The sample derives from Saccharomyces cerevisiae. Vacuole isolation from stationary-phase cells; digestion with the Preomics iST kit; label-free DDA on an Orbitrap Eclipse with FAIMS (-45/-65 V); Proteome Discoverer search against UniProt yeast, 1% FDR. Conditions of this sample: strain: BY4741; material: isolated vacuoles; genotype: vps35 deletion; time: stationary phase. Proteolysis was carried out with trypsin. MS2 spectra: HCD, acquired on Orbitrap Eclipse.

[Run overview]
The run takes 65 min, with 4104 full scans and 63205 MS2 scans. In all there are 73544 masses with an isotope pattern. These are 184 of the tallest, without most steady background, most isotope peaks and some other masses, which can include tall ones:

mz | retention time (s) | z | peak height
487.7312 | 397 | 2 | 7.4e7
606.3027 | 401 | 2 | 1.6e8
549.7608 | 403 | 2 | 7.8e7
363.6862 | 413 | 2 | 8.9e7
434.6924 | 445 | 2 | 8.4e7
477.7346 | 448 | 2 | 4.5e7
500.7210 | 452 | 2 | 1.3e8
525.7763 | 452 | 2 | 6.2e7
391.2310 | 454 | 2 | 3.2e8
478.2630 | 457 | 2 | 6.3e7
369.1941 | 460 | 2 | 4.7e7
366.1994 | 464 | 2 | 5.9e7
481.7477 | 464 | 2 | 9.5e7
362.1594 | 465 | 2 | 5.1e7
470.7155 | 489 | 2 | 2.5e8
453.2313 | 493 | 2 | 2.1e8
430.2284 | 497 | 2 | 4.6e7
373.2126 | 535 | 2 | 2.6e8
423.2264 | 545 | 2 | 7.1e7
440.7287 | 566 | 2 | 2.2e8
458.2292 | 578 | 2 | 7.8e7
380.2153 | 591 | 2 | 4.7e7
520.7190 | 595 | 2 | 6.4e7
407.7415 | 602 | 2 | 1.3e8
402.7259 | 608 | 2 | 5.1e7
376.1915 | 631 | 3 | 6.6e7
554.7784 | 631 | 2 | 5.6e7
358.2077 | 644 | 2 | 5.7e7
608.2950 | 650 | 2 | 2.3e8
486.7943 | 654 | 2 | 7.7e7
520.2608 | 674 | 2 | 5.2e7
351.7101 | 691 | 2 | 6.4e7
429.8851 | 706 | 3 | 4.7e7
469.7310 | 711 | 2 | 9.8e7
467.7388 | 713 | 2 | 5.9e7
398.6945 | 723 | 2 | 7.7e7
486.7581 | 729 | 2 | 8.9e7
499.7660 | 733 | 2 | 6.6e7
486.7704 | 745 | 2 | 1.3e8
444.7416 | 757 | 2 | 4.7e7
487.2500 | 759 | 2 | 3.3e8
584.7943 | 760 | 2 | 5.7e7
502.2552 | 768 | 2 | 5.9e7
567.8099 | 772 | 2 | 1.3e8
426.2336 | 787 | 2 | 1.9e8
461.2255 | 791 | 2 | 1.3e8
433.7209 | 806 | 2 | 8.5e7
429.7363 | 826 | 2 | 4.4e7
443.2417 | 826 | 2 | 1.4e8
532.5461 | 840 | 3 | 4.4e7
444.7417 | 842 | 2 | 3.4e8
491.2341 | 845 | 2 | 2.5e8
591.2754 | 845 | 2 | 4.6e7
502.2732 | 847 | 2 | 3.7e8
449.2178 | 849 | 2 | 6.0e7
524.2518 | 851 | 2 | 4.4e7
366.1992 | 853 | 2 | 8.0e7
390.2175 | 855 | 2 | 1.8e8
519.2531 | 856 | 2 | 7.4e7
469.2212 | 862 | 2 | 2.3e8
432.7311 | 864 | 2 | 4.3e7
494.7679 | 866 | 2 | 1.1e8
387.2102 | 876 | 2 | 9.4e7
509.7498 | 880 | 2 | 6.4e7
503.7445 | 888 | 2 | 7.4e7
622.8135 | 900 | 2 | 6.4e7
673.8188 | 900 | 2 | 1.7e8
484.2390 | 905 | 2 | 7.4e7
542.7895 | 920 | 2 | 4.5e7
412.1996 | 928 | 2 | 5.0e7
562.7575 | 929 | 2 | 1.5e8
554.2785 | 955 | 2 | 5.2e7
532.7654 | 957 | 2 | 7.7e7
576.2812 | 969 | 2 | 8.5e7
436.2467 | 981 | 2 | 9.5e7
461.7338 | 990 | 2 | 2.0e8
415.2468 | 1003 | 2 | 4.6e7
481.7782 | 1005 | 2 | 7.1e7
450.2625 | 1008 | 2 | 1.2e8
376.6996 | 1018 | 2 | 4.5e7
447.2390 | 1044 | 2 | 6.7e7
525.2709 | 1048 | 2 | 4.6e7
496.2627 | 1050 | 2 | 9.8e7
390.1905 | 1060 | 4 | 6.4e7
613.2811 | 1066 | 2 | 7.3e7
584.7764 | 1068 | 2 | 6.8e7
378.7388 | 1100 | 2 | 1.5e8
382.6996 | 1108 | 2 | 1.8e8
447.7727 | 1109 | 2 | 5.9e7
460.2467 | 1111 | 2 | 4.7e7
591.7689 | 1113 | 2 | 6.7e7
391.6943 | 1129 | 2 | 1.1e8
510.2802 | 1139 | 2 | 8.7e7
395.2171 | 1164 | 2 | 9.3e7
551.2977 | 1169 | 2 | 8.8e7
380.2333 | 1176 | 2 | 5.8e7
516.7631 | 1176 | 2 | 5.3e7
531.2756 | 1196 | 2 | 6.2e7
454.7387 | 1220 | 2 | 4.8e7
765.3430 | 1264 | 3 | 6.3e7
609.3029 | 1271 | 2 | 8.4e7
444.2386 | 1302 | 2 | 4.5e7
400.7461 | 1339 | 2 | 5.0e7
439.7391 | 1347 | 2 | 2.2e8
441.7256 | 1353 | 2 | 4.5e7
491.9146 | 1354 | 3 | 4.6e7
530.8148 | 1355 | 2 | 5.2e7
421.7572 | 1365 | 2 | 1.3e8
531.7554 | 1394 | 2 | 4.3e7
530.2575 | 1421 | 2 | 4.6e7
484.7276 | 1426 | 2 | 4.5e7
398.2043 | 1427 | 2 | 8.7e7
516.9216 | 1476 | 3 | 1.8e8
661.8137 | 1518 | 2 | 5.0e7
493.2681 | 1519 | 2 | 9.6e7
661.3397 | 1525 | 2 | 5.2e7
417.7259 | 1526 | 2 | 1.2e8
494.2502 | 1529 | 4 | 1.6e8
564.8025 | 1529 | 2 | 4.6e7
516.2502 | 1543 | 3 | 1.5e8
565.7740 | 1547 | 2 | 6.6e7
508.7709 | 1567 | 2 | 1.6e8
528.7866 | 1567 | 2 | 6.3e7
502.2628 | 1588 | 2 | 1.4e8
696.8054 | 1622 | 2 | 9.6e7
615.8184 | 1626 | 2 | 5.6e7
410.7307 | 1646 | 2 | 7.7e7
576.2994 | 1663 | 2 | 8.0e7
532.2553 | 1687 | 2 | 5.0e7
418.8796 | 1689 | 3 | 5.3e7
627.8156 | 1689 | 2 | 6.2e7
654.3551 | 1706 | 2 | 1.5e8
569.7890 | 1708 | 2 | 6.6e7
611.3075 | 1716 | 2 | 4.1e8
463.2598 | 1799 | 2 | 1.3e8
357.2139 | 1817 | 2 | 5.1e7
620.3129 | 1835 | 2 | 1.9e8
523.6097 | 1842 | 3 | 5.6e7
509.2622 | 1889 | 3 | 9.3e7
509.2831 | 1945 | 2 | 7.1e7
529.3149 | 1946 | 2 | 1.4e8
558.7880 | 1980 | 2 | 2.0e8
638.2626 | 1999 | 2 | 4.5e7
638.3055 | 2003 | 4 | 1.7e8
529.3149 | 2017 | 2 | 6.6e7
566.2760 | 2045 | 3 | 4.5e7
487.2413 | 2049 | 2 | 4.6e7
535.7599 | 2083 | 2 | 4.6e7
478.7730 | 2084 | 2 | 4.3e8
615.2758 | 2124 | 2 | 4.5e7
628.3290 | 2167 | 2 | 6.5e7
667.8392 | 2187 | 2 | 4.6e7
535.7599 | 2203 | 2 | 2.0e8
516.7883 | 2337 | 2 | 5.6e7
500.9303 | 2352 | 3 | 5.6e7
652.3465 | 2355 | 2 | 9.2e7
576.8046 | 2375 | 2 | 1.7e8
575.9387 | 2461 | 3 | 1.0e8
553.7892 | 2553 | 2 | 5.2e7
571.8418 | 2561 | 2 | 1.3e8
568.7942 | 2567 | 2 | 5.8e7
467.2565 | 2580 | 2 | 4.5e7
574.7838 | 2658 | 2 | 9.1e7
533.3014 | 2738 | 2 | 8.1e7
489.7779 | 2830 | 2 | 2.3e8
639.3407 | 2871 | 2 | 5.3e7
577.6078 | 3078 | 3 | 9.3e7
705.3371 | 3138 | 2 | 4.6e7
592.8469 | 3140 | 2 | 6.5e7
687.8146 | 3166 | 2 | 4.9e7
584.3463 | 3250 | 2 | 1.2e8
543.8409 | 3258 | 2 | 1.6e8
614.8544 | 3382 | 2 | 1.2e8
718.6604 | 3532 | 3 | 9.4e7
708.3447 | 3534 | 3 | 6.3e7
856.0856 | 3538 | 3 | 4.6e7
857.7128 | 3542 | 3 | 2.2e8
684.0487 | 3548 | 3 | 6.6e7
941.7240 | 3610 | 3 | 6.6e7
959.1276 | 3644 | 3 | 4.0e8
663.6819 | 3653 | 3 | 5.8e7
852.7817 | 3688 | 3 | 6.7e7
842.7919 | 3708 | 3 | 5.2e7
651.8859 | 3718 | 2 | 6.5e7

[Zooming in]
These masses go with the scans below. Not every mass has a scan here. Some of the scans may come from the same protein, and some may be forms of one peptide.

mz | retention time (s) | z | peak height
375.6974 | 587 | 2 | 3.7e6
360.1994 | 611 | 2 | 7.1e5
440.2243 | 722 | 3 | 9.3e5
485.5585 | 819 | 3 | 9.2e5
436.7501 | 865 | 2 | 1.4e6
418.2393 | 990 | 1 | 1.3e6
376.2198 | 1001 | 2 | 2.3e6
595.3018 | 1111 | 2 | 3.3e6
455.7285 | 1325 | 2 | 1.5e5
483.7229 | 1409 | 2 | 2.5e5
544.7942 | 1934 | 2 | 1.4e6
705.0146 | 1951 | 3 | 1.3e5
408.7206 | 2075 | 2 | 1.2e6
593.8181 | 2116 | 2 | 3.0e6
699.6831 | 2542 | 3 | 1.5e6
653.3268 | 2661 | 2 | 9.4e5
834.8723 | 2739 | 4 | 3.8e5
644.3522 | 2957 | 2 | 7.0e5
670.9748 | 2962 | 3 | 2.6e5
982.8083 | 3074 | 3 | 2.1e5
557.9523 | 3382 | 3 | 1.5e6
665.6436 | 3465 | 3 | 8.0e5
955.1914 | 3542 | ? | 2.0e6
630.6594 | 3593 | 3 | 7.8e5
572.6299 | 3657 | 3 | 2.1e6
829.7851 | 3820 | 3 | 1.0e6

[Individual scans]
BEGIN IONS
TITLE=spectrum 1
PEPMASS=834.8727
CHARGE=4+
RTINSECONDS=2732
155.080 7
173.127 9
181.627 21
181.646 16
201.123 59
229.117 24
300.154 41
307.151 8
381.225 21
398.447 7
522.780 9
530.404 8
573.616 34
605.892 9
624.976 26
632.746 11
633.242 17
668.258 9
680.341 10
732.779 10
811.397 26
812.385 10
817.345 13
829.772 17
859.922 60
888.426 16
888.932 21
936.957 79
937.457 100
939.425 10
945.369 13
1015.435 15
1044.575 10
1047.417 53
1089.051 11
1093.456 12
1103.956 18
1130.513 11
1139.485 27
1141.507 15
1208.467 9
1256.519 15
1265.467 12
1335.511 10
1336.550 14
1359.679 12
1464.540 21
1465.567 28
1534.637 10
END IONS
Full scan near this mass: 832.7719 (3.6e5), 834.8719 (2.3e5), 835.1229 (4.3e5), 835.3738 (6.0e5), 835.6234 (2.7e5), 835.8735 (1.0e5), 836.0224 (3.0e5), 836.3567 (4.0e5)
Potential peptides: {"C[Carbamidomethyl]C[Carbamidomethyl]NHPYLFDGAEPGPPYTTDEHLVYNAAK": "90%"}
Source protein: ISWI chromatin-remodeling complex ATPase ISW1 (ISW1, P38144)
Fragment ions: [(937.46, "y17++ 13C"), (936.96, "y17++"), (859.92, "y15++"), (201.12, "y2-NH3"), (573.62, "y15+++"), (624.98, "y17+++"), (811.40, "y14++"), (888.93, "y16++ 13C"), (1464.54, "b12"), (888.43, "y16++"), (1336.55, "b23++"), (945.37, "b7"), (632.75, "b10++"), (1335.51, "b11"), (732.78, "b12++"), (668.26, "b11++"), (522.78, "y9++")]

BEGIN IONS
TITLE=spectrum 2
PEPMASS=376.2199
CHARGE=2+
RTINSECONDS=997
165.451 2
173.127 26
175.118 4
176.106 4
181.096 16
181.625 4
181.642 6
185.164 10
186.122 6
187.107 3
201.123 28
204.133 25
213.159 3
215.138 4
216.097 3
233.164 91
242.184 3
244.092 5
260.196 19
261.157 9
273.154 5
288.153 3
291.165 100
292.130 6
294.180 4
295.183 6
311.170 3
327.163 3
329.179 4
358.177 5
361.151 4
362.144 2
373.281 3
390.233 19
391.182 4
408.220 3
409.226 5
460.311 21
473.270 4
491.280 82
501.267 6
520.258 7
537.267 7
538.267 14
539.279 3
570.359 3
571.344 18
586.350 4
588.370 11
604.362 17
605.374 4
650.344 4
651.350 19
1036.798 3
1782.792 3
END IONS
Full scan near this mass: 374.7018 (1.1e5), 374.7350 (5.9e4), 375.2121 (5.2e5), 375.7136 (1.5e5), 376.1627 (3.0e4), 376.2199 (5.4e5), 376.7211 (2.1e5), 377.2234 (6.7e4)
Potential peptides: {"FITVSGK": "99%"}
Source protein: ISWI chromatin-remodeling complex ATPase ISW1 (ISW1, P38144)
Fragment ions: [(291.17, "y3"), (233.16, "a2"), (491.28, "y5"), (201.12, "internal TV"), (173.13, "internal TV-CO"), (204.13, "y2"), (390.23, "y4"), (604.36, "y6"), (261.16, "b2"), (186.12, "y2-H2O"), (273.15, "y3-H2O"), (215.14, "internal IT"), (586.35, "y6-H2O"), (473.27, "y5-H2O"), (288.15, "internal TVS"), (187.11, "y2-NH3")]

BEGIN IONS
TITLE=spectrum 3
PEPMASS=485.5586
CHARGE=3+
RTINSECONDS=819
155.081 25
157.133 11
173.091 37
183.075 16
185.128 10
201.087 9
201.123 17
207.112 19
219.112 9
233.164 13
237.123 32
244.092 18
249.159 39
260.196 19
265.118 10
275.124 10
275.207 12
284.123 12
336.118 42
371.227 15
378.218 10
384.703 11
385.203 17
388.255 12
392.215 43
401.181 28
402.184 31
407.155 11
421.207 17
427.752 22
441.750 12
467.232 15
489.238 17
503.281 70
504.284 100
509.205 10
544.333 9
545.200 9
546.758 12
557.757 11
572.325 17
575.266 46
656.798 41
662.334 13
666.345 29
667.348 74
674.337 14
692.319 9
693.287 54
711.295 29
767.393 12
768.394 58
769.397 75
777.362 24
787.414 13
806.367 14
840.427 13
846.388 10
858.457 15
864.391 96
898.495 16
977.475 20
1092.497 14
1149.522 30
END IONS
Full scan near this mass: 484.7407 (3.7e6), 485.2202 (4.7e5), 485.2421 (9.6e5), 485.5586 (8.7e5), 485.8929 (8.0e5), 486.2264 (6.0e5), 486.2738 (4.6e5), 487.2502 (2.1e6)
Potential peptides: {"AAYGDISDEEEKK": "99%"}
Source protein: ISWI chromatin-remodeling complex ATPase ISW1 (ISW1, P38144)
Fragment ions: [(864.39, "y7"), (575.27, "y10++"), (336.12, "internal YGD"), (656.80, "y11++"), (1149.52, "y10"), (777.36, "y6"), (977.48, "y8"), (489.24, "y8++"), (1092.50, "y9"), (662.33, "y5"), (546.76, "y9++"), (275.21, "y2"), (407.16, "internal AYGD"), (846.39, "y7-H2O"), (692.32, "y12++")]

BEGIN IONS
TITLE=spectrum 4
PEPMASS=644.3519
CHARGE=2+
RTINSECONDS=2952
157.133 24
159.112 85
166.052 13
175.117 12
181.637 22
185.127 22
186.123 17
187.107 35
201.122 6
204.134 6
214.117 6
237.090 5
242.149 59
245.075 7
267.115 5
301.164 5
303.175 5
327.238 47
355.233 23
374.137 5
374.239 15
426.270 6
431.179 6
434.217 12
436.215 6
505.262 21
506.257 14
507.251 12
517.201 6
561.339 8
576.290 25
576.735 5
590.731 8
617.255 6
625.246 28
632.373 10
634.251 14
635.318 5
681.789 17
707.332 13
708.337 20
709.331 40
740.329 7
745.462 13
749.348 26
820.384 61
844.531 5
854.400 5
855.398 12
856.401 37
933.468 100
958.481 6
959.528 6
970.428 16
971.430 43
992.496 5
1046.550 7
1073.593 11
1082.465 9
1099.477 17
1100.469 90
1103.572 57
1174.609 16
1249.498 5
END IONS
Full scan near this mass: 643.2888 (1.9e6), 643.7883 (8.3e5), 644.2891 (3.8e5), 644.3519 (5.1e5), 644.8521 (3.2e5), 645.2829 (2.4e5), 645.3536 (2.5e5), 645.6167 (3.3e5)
Potential peptides: {"IAGILADEMGLGK": "99%"}
Source protein: ISWI chromatin-remodeling complex ATPase ISW1 (ISW1, P38144)
Fragment ions: [(933.47, "y9"), (820.38, "y8"), (242.15, "b3"), (1103.57, "y11"), (327.24, "a4"), (187.11, "y2-NH3"), (749.35, "y7"), (157.13, "a2"), (355.23, "b4"), (185.13, "b2"), (186.12, "y2-H2O"), (1174.61, "y12"), (374.24, "y4"), (1046.55, "y10"), (204.13, "y2")]

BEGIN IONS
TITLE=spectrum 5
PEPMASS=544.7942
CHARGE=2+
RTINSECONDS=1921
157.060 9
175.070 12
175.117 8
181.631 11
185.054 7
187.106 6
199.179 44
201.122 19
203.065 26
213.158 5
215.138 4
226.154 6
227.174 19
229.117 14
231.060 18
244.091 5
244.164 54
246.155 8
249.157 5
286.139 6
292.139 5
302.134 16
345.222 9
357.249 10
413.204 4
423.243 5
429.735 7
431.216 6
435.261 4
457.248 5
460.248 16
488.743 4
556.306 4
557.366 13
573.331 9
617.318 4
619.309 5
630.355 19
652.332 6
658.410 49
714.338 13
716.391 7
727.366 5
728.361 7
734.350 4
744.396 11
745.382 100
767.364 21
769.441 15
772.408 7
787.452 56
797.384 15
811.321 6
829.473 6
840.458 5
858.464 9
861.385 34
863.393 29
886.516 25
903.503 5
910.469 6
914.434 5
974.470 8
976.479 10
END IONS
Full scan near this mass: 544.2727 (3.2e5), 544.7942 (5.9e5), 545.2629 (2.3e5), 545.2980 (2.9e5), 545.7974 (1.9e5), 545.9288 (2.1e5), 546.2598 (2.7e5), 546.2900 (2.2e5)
Potential peptides: {"SDVETSLLPK": "99%"}
Source protein: ISWI chromatin-remodeling complex ATPase ISW1 (ISW1, P38144)
Fragment ions: [(787.45, "y7"), (244.16, "y2"), (658.41, "y6"), (203.07, "b2"), (886.52, "y8"), (302.13, "b3"), (769.44, "y7-H2O"), (557.37, "y5"), (175.07, "a2"), (357.25, "y3"), (185.05, "b2-H2O"), (226.15, "y2-H2O")]

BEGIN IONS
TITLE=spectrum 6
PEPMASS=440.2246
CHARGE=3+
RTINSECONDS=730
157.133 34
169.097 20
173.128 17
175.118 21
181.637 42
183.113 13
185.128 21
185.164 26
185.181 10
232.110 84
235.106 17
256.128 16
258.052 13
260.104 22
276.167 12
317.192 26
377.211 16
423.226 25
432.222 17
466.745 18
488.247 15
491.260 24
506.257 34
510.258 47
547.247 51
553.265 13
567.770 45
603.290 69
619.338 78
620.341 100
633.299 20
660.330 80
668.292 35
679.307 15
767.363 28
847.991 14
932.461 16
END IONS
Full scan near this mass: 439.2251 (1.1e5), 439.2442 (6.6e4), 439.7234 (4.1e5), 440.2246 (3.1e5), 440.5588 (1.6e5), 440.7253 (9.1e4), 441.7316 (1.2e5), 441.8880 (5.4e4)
Potential peptides: {"LADSSK[Carbamidomethyl]LDDAAR": "90%"}
Source protein: UTP--glucose-1-phosphate uridylyltransferase (UGP1, P32861)
Fragment ions: [(660.33, "y6"), (603.29, "y11++"), (547.25, "y5"), (510.26, "y9++"), (567.77, "y10++"), (157.13, "a2"), (317.19, "y3"), (423.23, "y7++"), (185.13, "b2"), (175.12, "y1"), (466.75, "y8++"), (432.22, "y4")]

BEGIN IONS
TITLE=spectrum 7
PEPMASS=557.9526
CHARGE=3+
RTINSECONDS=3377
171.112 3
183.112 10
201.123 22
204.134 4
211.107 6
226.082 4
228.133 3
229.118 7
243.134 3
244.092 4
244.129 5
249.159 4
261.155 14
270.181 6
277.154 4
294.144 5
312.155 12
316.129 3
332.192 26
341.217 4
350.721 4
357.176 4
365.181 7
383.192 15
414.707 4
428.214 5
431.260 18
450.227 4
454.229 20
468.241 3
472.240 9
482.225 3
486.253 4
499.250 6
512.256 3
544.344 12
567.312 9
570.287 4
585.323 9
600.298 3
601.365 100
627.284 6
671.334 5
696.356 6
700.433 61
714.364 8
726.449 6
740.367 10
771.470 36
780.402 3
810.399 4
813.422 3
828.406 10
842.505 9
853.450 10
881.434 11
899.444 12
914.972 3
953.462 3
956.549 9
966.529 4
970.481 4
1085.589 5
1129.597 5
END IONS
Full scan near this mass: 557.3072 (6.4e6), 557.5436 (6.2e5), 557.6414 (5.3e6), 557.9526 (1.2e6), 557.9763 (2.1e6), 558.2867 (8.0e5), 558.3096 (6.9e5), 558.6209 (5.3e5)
Potential peptides: {"INWEYIIIDEAHR": "90%"}
Source protein: ISWI chromatin-remodeling complex ATPase ISW1 (ISW1, P38144)
Fragment ions: [(740.37, "y6"), (853.45, "y7"), (211.11, "b2-NH3"), (627.28, "y5"), (1129.60, "y9"), (966.53, "y8"), (512.26, "y4"), (228.13, "b2")]

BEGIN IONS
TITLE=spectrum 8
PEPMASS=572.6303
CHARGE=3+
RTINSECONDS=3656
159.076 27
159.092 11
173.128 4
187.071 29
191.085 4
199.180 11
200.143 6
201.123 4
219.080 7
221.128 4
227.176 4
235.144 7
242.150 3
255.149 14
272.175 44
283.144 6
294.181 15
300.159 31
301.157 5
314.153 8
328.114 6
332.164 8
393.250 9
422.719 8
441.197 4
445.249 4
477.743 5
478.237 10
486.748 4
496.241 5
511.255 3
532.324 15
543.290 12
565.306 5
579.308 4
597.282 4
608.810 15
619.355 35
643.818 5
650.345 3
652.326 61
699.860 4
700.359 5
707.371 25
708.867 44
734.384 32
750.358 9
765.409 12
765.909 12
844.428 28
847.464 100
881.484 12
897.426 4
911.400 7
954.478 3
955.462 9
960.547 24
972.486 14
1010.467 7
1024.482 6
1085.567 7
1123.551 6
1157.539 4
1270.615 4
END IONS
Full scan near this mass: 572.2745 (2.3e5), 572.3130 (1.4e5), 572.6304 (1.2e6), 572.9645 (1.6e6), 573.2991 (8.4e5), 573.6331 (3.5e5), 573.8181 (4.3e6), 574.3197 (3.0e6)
Potential peptides: {"DALLSMIQHGAADVFK": "99%"}
Source protein: ISWI chromatin-remodeling complex ATPase ISW1 (ISW1, P38144)
Fragment ions: [(652.33, "y12++"), (708.87, "y13++"), (300.16, "b3"), (187.07, "b2"), (844.43, "y8"), (159.08, "a2"), (707.37, "y7"), (294.18, "y2"), (608.81, "y11++"), (972.49, "y9"), (543.29, "y10++"), (765.91, "y14++ 13C"), (765.41, "y14++"), (199.18, "internal LL-CO"), (478.24, "y9-NH3++"), (955.46, "y9-NH3"), (393.25, "y3"), (314.15, "internal LSM-H2O"), (332.16, "internal LSM"), (422.72, "y8++"), (219.08, "internal SM"), (1085.57, "y10"), (643.82, "y12-NH3++"), (700.36, "y13-NH3++"), (477.74, "y9-H2O++"), (227.18, "internal LL"), (486.75, "y9++"), (191.09, "internal SM-CO"), (699.86, "y13-H2O++"), (173.13, "internal LS-CO"), (579.31, "y5"), (201.12, "internal LS"), (445.25, "internal LLSM"), (650.35, "y6"), (242.15, "internal IQ"), (954.48, "y9-H2O")]

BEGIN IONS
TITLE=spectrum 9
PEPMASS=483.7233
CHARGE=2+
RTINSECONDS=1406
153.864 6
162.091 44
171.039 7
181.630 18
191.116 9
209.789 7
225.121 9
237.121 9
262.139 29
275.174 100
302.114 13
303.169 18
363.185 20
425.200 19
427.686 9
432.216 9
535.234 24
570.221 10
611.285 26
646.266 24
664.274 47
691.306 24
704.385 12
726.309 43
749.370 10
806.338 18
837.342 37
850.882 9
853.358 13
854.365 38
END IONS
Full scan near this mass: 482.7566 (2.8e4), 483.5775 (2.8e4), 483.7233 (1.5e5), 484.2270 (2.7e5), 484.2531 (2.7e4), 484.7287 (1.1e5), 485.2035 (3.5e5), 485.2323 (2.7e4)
Potential peptides: not identified

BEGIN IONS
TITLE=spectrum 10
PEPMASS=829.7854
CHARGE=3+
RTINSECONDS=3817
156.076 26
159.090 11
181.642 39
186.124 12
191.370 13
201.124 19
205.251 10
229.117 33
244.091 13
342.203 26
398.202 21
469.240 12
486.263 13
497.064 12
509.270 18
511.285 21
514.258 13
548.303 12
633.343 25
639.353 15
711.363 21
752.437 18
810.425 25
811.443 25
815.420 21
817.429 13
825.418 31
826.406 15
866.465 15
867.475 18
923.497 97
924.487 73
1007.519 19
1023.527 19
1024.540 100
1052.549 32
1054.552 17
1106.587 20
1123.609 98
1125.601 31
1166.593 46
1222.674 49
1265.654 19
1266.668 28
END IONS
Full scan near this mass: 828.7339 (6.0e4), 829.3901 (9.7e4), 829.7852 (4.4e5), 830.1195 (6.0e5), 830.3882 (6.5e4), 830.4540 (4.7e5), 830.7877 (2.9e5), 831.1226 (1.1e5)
Potential peptides: {"IDIPNGSILENVVVTGNLQILEH": "99%"}
Source protein: UTP--glucose-1-phosphate uridylyltransferase (UGP1, P32861)
Fragment ions: [(1024.54, "y9"), (1123.61, "y10"), (923.50, "y8"), (1222.67, "y11"), (1166.59, "b11"), (229.12, "b2"), (1052.55, "b10"), (1266.67, "b12 13C"), (342.20, "b3"), (156.08, "y1"), (810.43, "b8"), (511.29, "y4"), (398.20, "y3"), (1106.59, "y10-NH3"), (1007.52, "y9-NH3"), (1265.65, "b12"), (201.12, "a2"), (752.44, "y6"), (866.47, "y7"), (639.35, "y5"), (244.09, "internal EN"), (469.24, "internal PNGSI")]

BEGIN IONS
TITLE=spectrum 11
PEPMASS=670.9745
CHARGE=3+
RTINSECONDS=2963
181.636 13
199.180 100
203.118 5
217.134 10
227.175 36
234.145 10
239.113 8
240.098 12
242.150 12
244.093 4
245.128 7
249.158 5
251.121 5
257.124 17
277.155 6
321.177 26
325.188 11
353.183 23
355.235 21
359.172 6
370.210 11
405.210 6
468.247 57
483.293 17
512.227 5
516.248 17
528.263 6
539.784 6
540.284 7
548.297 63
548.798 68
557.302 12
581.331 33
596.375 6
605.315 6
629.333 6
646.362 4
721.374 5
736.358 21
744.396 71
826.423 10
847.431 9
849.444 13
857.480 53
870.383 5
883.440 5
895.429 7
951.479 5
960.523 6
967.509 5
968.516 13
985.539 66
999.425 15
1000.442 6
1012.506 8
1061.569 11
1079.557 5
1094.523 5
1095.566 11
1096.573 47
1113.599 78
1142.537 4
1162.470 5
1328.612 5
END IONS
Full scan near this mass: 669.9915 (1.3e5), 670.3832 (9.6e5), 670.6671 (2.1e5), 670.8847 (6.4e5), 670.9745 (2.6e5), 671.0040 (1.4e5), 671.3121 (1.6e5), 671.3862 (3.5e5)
Potential peptides: {"NHM[Oxidation]IETGAEYIMELTDK": "75%"}
Source protein: UTP--glucose-1-phosphate uridylyltransferase (UGP1, P32861), if the peptide is right
Fragment ions: [(736.36, "y6"), (999.43, "b9"), (849.44, "y7"), (1012.51, "y8"), (605.32, "y5"), (1162.47, "b10"), (870.38, "b8"), (512.23, "b4")]

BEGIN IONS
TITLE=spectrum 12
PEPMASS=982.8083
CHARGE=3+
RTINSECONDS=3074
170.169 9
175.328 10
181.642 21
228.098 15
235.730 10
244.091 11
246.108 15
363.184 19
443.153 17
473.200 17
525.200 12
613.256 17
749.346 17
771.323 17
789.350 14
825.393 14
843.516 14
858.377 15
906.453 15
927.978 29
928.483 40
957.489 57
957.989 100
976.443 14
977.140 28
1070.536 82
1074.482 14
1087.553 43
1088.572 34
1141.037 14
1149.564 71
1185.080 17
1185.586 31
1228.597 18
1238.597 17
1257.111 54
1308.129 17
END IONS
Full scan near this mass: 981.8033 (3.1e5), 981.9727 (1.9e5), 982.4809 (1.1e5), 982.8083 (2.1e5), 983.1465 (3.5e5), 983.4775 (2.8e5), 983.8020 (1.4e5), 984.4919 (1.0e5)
Potential peptides: {"SGTSTGSAGTPEPGSGEKGDDIDLDELLLK": "90%"}
Source protein: ISWI chromatin-remodeling complex ATPase ISW1 (ISW1, P38144)
Fragment ions: [(957.99, "y18++ 13C"), (1070.54, "y20++"), (1149.56, "y22++"), (957.49, "y18++"), (1257.11, "y25++"), (1185.59, "y23++ 13C"), (977.14, "prec-NH3+++"), (1228.60, "y24++"), (1185.08, "y23++"), (473.20, "b6-H2O"), (228.10, "b3-H2O"), (246.11, "b3"), (789.35, "b10-H2O"), (1141.04, "y22-NH3++"), (843.52, "y7")]

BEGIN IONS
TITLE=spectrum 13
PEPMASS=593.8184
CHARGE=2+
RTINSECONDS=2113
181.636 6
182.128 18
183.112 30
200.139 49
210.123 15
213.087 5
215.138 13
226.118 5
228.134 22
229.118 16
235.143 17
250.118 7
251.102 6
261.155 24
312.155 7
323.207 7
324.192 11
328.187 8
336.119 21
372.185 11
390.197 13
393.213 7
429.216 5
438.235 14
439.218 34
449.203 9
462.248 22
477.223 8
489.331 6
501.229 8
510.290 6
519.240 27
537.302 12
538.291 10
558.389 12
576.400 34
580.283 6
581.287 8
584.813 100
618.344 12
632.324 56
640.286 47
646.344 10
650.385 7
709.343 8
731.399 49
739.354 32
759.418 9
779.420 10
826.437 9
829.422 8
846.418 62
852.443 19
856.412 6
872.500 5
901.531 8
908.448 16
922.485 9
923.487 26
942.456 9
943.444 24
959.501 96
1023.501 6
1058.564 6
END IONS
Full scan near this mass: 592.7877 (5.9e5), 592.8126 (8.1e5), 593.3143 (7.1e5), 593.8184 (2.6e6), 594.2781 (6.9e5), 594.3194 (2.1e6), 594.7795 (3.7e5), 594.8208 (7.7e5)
Potential peptides: {"QVLDVLEENK": "99%"}
Source protein: ISWI chromatin-remodeling complex ATPase ISW1 (ISW1, P38144)
Fragment ions: [(584.81, "prec-H2O++"), (959.50, "y8"), (846.42, "y7"), (632.32, "y5"), (200.14, "a2"), (439.22, "b4-NH3"), (519.24, "y4"), (261.16, "y2"), (228.13, "b2"), (229.12, "internal LD"), (210.12, "b2-H2O"), (438.24, "b4-H2O"), (390.20, "y3"), (537.30, "b5-H2O"), (324.19, "b3-NH3"), (372.19, "y3-H2O"), (779.42, "b7-H2O"), (538.29, "b5-NH3"), (501.23, "y4-H2O"), (328.19, "internal VLD"), (650.39, "b6-H2O"), (323.21, "b3-H2O"), (1058.56, "y9"), (1023.50, "b9-NH3")]

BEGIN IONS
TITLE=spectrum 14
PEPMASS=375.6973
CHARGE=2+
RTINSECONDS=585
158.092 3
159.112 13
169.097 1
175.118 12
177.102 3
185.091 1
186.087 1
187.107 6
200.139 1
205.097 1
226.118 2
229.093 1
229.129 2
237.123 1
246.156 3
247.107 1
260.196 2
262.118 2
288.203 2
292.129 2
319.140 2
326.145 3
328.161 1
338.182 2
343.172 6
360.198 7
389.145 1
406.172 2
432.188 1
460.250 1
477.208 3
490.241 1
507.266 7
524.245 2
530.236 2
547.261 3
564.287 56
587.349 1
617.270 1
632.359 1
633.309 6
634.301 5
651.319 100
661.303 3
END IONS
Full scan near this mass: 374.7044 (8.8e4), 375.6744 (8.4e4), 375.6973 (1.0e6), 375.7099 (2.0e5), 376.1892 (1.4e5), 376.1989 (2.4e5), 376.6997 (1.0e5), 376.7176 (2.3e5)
Potential peptides: {"VSGFNAR": "99%"}
Source protein: UTP--glucose-1-phosphate uridylyltransferase (UGP1, P32861)
Fragment ions: [(651.32, "y6"), (564.29, "y5"), (159.11, "a2"), (175.12, "y1"), (360.20, "y3"), (507.27, "y4"), (633.31, "y6-H2O"), (187.11, "b2"), (343.17, "y3-NH3"), (158.09, "y1-NH3"), (177.10, "internal GF-CO"), (246.16, "y2"), (547.26, "y5-NH3"), (229.13, "y2-NH3"), (319.14, "internal GFN"), (226.12, "b3-H2O"), (292.13, "internal SGF"), (262.12, "internal FN"), (406.17, "internal SGFN"), (490.24, "y4-NH3"), (186.09, "internal NA"), (205.10, "internal GF"), (169.10, "b2-H2O")]

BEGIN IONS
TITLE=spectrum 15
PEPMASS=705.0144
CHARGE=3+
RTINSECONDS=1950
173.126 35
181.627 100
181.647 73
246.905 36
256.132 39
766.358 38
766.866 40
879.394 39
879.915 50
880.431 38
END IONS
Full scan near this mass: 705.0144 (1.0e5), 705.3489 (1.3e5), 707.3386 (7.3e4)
Potential peptides: {"GPTVQVSSDHLIQDM[Oxidation]NLSR": "60%"}
Source protein: Phosphatase PSR1 (PSR1, Q07800), if the peptide is right
Fragment ions: [(879.92, "y15++"), (766.87, "y13++ 13C"), (256.13, "b3"), (879.39, "y7"), (766.36, "y13++")]

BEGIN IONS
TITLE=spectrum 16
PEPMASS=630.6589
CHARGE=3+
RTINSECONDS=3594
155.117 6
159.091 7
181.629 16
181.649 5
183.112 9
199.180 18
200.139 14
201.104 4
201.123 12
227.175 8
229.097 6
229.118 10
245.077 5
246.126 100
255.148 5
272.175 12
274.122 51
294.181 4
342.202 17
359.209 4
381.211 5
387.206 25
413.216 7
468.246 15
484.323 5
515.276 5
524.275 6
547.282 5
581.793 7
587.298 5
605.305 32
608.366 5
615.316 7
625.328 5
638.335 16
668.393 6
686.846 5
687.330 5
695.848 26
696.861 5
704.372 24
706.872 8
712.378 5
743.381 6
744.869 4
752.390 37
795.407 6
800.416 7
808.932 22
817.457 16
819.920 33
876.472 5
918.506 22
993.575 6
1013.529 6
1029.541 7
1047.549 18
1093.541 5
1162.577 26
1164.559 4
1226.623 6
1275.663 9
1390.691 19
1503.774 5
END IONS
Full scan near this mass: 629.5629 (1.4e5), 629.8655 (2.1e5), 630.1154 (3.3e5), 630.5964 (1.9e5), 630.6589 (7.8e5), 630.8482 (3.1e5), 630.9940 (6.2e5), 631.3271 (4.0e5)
Potential peptides: {"C[Carbamidomethyl]LILDLDETLVHSSFK": "99%"}
Source protein: Phosphatase PSR1 (PSR1, Q07800) (or a close relative)
Fragment ions: [(246.13, "a2"), (274.12, "b2"), (752.39, "y13++"), (605.31, "y5"), (1162.58, "y10"), (695.85, "y12++"), (387.21, "b3"), (704.37, "y6"), (808.93, "y14++"), (918.51, "y8"), (1390.69, "y12"), (199.18, "internal LI-CO"), (1047.55, "y9"), (342.20, "internal ILD"), (817.46, "y7"), (638.34, "y11++"), (468.25, "y4"), (201.12, "internal LD-CO"), (229.12, "internal LD"), (1275.66, "y11"), (227.18, "internal LI"), (615.32, "b5"), (1029.54, "y9-H2O"), (581.79, "y10++"), (524.28, "y9++"), (743.38, "y13-H2O++"), (1503.77, "y13"), (381.21, "y3"), (515.28, "y9-H2O++"), (587.30, "y5-H2O"), (686.85, "y12-H2O++"), (245.08, "internal DE"), (687.33, "y12-NH3++"), (359.21, "a3"), (294.18, "y2")]

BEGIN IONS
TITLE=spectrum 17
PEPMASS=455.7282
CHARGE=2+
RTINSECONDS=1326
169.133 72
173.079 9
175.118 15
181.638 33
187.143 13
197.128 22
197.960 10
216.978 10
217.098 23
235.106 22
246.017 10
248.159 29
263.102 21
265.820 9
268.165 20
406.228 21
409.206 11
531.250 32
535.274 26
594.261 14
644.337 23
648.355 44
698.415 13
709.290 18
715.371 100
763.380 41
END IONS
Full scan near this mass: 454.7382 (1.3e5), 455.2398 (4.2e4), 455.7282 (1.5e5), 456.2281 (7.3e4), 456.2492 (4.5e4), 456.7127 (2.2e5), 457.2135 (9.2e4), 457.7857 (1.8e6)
Potential peptides: {"FDLEGTTK": "99%"}
Source protein: ISWI chromatin-remodeling complex ATPase ISW1 (ISW1, P38144)
Fragment ions: [(648.36, "y6"), (763.38, "y7"), (248.16, "y2"), (535.27, "y5"), (235.11, "a2"), (406.23, "y4"), (263.10, "b2")]

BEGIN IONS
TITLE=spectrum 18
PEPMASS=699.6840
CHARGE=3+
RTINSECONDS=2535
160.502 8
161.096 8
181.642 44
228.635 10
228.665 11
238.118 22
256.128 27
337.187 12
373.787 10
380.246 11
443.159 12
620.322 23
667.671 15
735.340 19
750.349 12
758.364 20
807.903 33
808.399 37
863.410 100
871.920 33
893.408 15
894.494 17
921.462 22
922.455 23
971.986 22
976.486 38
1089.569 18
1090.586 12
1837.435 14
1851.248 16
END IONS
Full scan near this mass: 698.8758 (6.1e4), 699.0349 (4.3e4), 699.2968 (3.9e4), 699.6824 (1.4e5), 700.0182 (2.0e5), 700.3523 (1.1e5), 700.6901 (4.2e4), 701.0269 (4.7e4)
Potential peptides: {"GPTVQVSSDHLIQDMNLSR": "99%"}
Source protein: Phosphatase PSR1 (PSR1, Q07800)
Fragment ions: [(863.41, "y7"), (976.49, "y8"), (808.40, "y14++ 13C"), (807.90, "y14++"), (871.92, "y15++"), (256.13, "b3"), (620.32, "y5"), (971.99, "y17++"), (238.12, "b3-H2O"), (921.46, "y16++"), (758.36, "y13++"), (735.34, "y6"), (1089.57, "y9"), (337.19, "b4-H2O")]

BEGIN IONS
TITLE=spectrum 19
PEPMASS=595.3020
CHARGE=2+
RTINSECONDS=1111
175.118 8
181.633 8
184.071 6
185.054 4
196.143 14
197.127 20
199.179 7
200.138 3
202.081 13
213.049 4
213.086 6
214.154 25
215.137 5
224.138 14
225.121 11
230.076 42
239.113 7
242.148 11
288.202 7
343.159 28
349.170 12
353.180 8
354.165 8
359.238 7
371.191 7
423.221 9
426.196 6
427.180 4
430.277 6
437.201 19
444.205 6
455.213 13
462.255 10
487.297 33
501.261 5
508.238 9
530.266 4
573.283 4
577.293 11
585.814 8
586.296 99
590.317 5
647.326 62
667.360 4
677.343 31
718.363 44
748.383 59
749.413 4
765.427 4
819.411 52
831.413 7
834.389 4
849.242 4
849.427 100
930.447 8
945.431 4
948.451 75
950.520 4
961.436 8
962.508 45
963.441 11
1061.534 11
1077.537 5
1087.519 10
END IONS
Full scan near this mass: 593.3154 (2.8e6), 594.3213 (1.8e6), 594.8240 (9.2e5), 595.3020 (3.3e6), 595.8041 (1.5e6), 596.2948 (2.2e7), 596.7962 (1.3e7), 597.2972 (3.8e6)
Potential peptides: {"QLETAC[Carbamidomethyl]GAAIR": "99%"}
Source protein: UTP--glucose-1-phosphate uridylyltransferase (UGP1, P32861)
Fragment ions: [(586.30, "prec-H2O++"), (948.45, "y9"), (647.33, "y6"), (819.41, "y8"), (718.36, "y7"), (487.30, "y5"), (214.15, "a2"), (224.14, "b2-H2O"), (455.21, "b4-NH3"), (1061.53, "y10"), (242.15, "b2"), (225.12, "b2-NH3"), (353.18, "b3-H2O"), (930.45, "y9-H2O"), (354.17, "b3-NH3"), (175.12, "y1"), (371.19, "b3"), (288.20, "y2"), (359.24, "y3"), (430.28, "y4")]

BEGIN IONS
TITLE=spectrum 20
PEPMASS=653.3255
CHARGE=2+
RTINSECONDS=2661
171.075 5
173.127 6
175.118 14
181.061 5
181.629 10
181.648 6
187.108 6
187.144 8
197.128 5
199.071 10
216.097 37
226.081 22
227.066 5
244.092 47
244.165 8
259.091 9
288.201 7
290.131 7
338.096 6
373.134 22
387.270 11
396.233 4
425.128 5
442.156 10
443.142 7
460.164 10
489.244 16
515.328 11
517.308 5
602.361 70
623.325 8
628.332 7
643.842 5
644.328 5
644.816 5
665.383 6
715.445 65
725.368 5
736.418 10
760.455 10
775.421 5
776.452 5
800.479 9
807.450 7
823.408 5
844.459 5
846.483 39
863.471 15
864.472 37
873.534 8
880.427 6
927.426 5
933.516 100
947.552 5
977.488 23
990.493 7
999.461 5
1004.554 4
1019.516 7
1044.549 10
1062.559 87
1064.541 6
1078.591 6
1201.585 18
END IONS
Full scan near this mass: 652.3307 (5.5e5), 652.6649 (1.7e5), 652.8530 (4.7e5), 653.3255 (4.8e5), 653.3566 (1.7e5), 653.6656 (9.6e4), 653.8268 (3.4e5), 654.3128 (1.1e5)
Potential peptides: {"NEESMLSQVLR": "99%"}
Source protein: ISWI chromatin-remodeling complex ATPase ISW1 (ISW1, P38144)
Fragment ions: [(933.52, "y8"), (1062.56, "y9"), (602.36, "y5"), (715.45, "y6"), (244.09, "b2"), (846.48, "y7"), (216.10, "a2"), (373.13, "b3"), (226.08, "b2-H2O"), (175.12, "y1"), (387.27, "y3"), (515.33, "y4"), (442.16, "b4-H2O"), (460.16, "b4"), (1044.55, "y9-H2O"), (259.09, "internal EE"), (443.14, "b4-NH3"), (288.20, "y2"), (227.07, "b2-NH3"), (644.82, "prec-NH3++")]

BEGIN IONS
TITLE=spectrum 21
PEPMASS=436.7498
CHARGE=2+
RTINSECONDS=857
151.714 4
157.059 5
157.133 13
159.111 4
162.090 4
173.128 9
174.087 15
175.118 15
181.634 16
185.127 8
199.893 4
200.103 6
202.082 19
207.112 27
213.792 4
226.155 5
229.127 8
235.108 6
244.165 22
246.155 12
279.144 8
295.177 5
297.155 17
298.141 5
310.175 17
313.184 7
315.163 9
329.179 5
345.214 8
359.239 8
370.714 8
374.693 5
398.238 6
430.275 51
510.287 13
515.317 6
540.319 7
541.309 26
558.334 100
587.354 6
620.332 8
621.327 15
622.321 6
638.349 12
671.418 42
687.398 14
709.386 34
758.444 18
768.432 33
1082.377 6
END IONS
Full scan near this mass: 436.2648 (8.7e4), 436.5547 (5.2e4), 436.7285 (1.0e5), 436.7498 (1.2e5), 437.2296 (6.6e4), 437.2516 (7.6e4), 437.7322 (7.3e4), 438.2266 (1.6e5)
Potential peptides: {"NSIQAIAR": "99%"}
Source protein: ISWI chromatin-remodeling complex ATPase ISW1 (ISW1, P38144)
Fragment ions: [(558.33, "y5"), (430.28, "y4"), (671.42, "y6"), (541.31, "y5-NH3"), (202.08, "b2"), (758.44, "y7"), (297.16, "b3-H2O"), (175.12, "y1"), (174.09, "a2"), (157.13, "internal AI-CO"), (246.16, "y2"), (315.16, "b3"), (359.24, "y3"), (229.13, "y2-NH3"), (185.13, "internal AI"), (313.18, "internal IQA"), (200.10, "internal QA"), (329.18, "internal SIQ"), (298.14, "b3-NH3")]

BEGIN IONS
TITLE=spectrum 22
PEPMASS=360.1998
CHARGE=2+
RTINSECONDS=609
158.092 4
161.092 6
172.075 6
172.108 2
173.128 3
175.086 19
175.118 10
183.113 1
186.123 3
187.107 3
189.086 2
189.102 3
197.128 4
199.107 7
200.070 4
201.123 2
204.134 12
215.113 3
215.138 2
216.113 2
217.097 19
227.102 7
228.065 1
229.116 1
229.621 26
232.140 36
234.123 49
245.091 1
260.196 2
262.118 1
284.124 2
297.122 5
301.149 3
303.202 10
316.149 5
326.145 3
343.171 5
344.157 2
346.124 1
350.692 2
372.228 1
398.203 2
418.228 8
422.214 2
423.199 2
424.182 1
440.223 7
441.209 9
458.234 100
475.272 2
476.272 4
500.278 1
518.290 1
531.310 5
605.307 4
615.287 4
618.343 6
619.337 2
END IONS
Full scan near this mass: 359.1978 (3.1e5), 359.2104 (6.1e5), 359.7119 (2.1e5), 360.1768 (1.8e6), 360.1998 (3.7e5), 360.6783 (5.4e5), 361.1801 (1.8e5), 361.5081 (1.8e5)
Potential peptides: {"TSLDVGK": "90%"}
Source protein: Phosphatase PSR1 (PSR1, Q07800)
Fragment ions: [(204.13, "y2"), (303.20, "y3"), (418.23, "y4"), (618.34, "y6"), (161.09, "a2"), (531.31, "y5"), (186.12, "y2-H2O"), (187.11, "y2-NH3"), (189.09, "b2")]

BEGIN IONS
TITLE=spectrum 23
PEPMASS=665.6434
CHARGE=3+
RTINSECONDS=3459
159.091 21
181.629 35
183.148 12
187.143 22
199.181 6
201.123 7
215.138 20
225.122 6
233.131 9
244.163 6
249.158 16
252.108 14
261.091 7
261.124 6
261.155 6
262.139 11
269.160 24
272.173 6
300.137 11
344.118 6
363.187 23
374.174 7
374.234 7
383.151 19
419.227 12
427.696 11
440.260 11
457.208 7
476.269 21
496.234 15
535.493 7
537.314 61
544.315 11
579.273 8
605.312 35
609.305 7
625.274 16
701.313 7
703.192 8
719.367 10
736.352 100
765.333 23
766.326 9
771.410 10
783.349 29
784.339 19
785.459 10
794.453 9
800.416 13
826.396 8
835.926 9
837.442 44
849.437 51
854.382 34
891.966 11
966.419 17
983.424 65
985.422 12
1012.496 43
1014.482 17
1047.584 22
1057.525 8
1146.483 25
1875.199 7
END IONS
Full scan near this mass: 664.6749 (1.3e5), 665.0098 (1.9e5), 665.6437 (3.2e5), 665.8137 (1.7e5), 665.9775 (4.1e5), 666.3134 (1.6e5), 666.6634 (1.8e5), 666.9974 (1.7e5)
Potential peptides: {"NHMIETGAEYIMELTDK": "99%"}
Source protein: UTP--glucose-1-phosphate uridylyltransferase (UGP1, P32861)
Fragment ions: [(736.35, "y6"), (983.42, "b9"), (849.44, "y7"), (1012.50, "y8"), (605.31, "y5"), (854.38, "b8"), (783.35, "b7"), (1146.48, "b10"), (363.19, "y3"), (765.33, "b7-H2O"), (187.14, "internal LT-CO"), (476.27, "y4"), (215.14, "internal LT"), (383.15, "b3"), (625.27, "b5"), (496.23, "b4"), (252.11, "b2"), (427.70, "b8++"), (262.14, "y2"), (766.33, "b7-NH3"), (374.17, "internal MIE"), (261.09, "internal ME")]

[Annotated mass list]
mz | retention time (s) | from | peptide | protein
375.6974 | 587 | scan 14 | VSGFNAR | UGP1
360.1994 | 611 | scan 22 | TSLDVGK | PSR1
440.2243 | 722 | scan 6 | LADSSK[Carbamidomethyl]LDDAAR | UGP1
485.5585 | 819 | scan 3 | AAYGDISDEEEKK | ISW1
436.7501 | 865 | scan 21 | NSIQAIAR | ISW1
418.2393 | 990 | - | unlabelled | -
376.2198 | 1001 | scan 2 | FITVSGK | ISW1
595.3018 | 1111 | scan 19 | QLETAC[Carbamidomethyl]GAAIR | UGP1
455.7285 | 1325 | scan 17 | FDLEGTTK | ISW1
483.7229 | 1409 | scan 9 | unlabelled | -
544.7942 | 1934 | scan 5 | SDVETSLLPK | ISW1
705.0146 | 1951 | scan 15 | GPTVQVSSDHLIQDM[Oxidation]NLSR (uncertain) | PSR1, if the peptide is right
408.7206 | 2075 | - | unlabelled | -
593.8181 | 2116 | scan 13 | QVLDVLEENK | ISW1
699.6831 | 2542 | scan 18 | GPTVQVSSDHLIQDMNLSR | PSR1
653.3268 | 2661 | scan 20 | NEESMLSQVLR | ISW1
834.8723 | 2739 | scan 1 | C[Carbamidomethyl]C[Carbamidomethyl]NHPYLFDGAEPGPPYTTDEHLVYNAAK | ISW1
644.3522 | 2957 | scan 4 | IAGILADEMGLGK | ISW1
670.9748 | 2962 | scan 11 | NHM[Oxidation]IETGAEYIMELTDK (uncertain) | UGP1, if the peptide is right
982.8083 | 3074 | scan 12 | SGTSTGSAGTPEPGSGEKGDDIDLDELLLK | ISW1
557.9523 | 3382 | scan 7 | INWEYIIIDEAHR | ISW1
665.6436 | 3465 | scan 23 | NHMIETGAEYIMELTDK | UGP1
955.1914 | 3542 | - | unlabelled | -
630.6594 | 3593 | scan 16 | C[Carbamidomethyl]LILDLDETLVHSSFK | PSR1 (or a close relative)
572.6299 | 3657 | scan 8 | DALLSMIQHGAADVFK | ISW1
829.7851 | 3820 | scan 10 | IDIPNGSILENVVVTGNLQILEH | UGP1

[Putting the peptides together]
- Scans 1, 2, 3, 4, 5, 7, 8, 12, 13, 17, 20 and 21: 12 peptides of ISWI chromatin-remodeling complex ATPase ISW1 (ISW1, P38144). These scans cover residues 100-107, 135-144, 215-227, 316-328, 331-341, 415-424, 475-503, 669-714, 840-852, 895-901 and 905-912 of its 1129 residues.
- Scans 6, 10, 14, 19 and 23: 5 peptides of UTP--glucose-1-phosphate uridylyltransferase (UGP1, P32861). These scans cover residues 34-45, 258-274, 359-369, 430-436 and 477-499 of its 499 residues. Scan 11 may belong here too.
- Scans 16, 18 and 22: 3 peptides of Phosphatase PSR1 (PSR1, Q07800). These scans cover residues 185-203, 259-274 and 415-421 of its 427 residues. 1 of the peptides could also come from a close relative. Scan 15 may belong here too.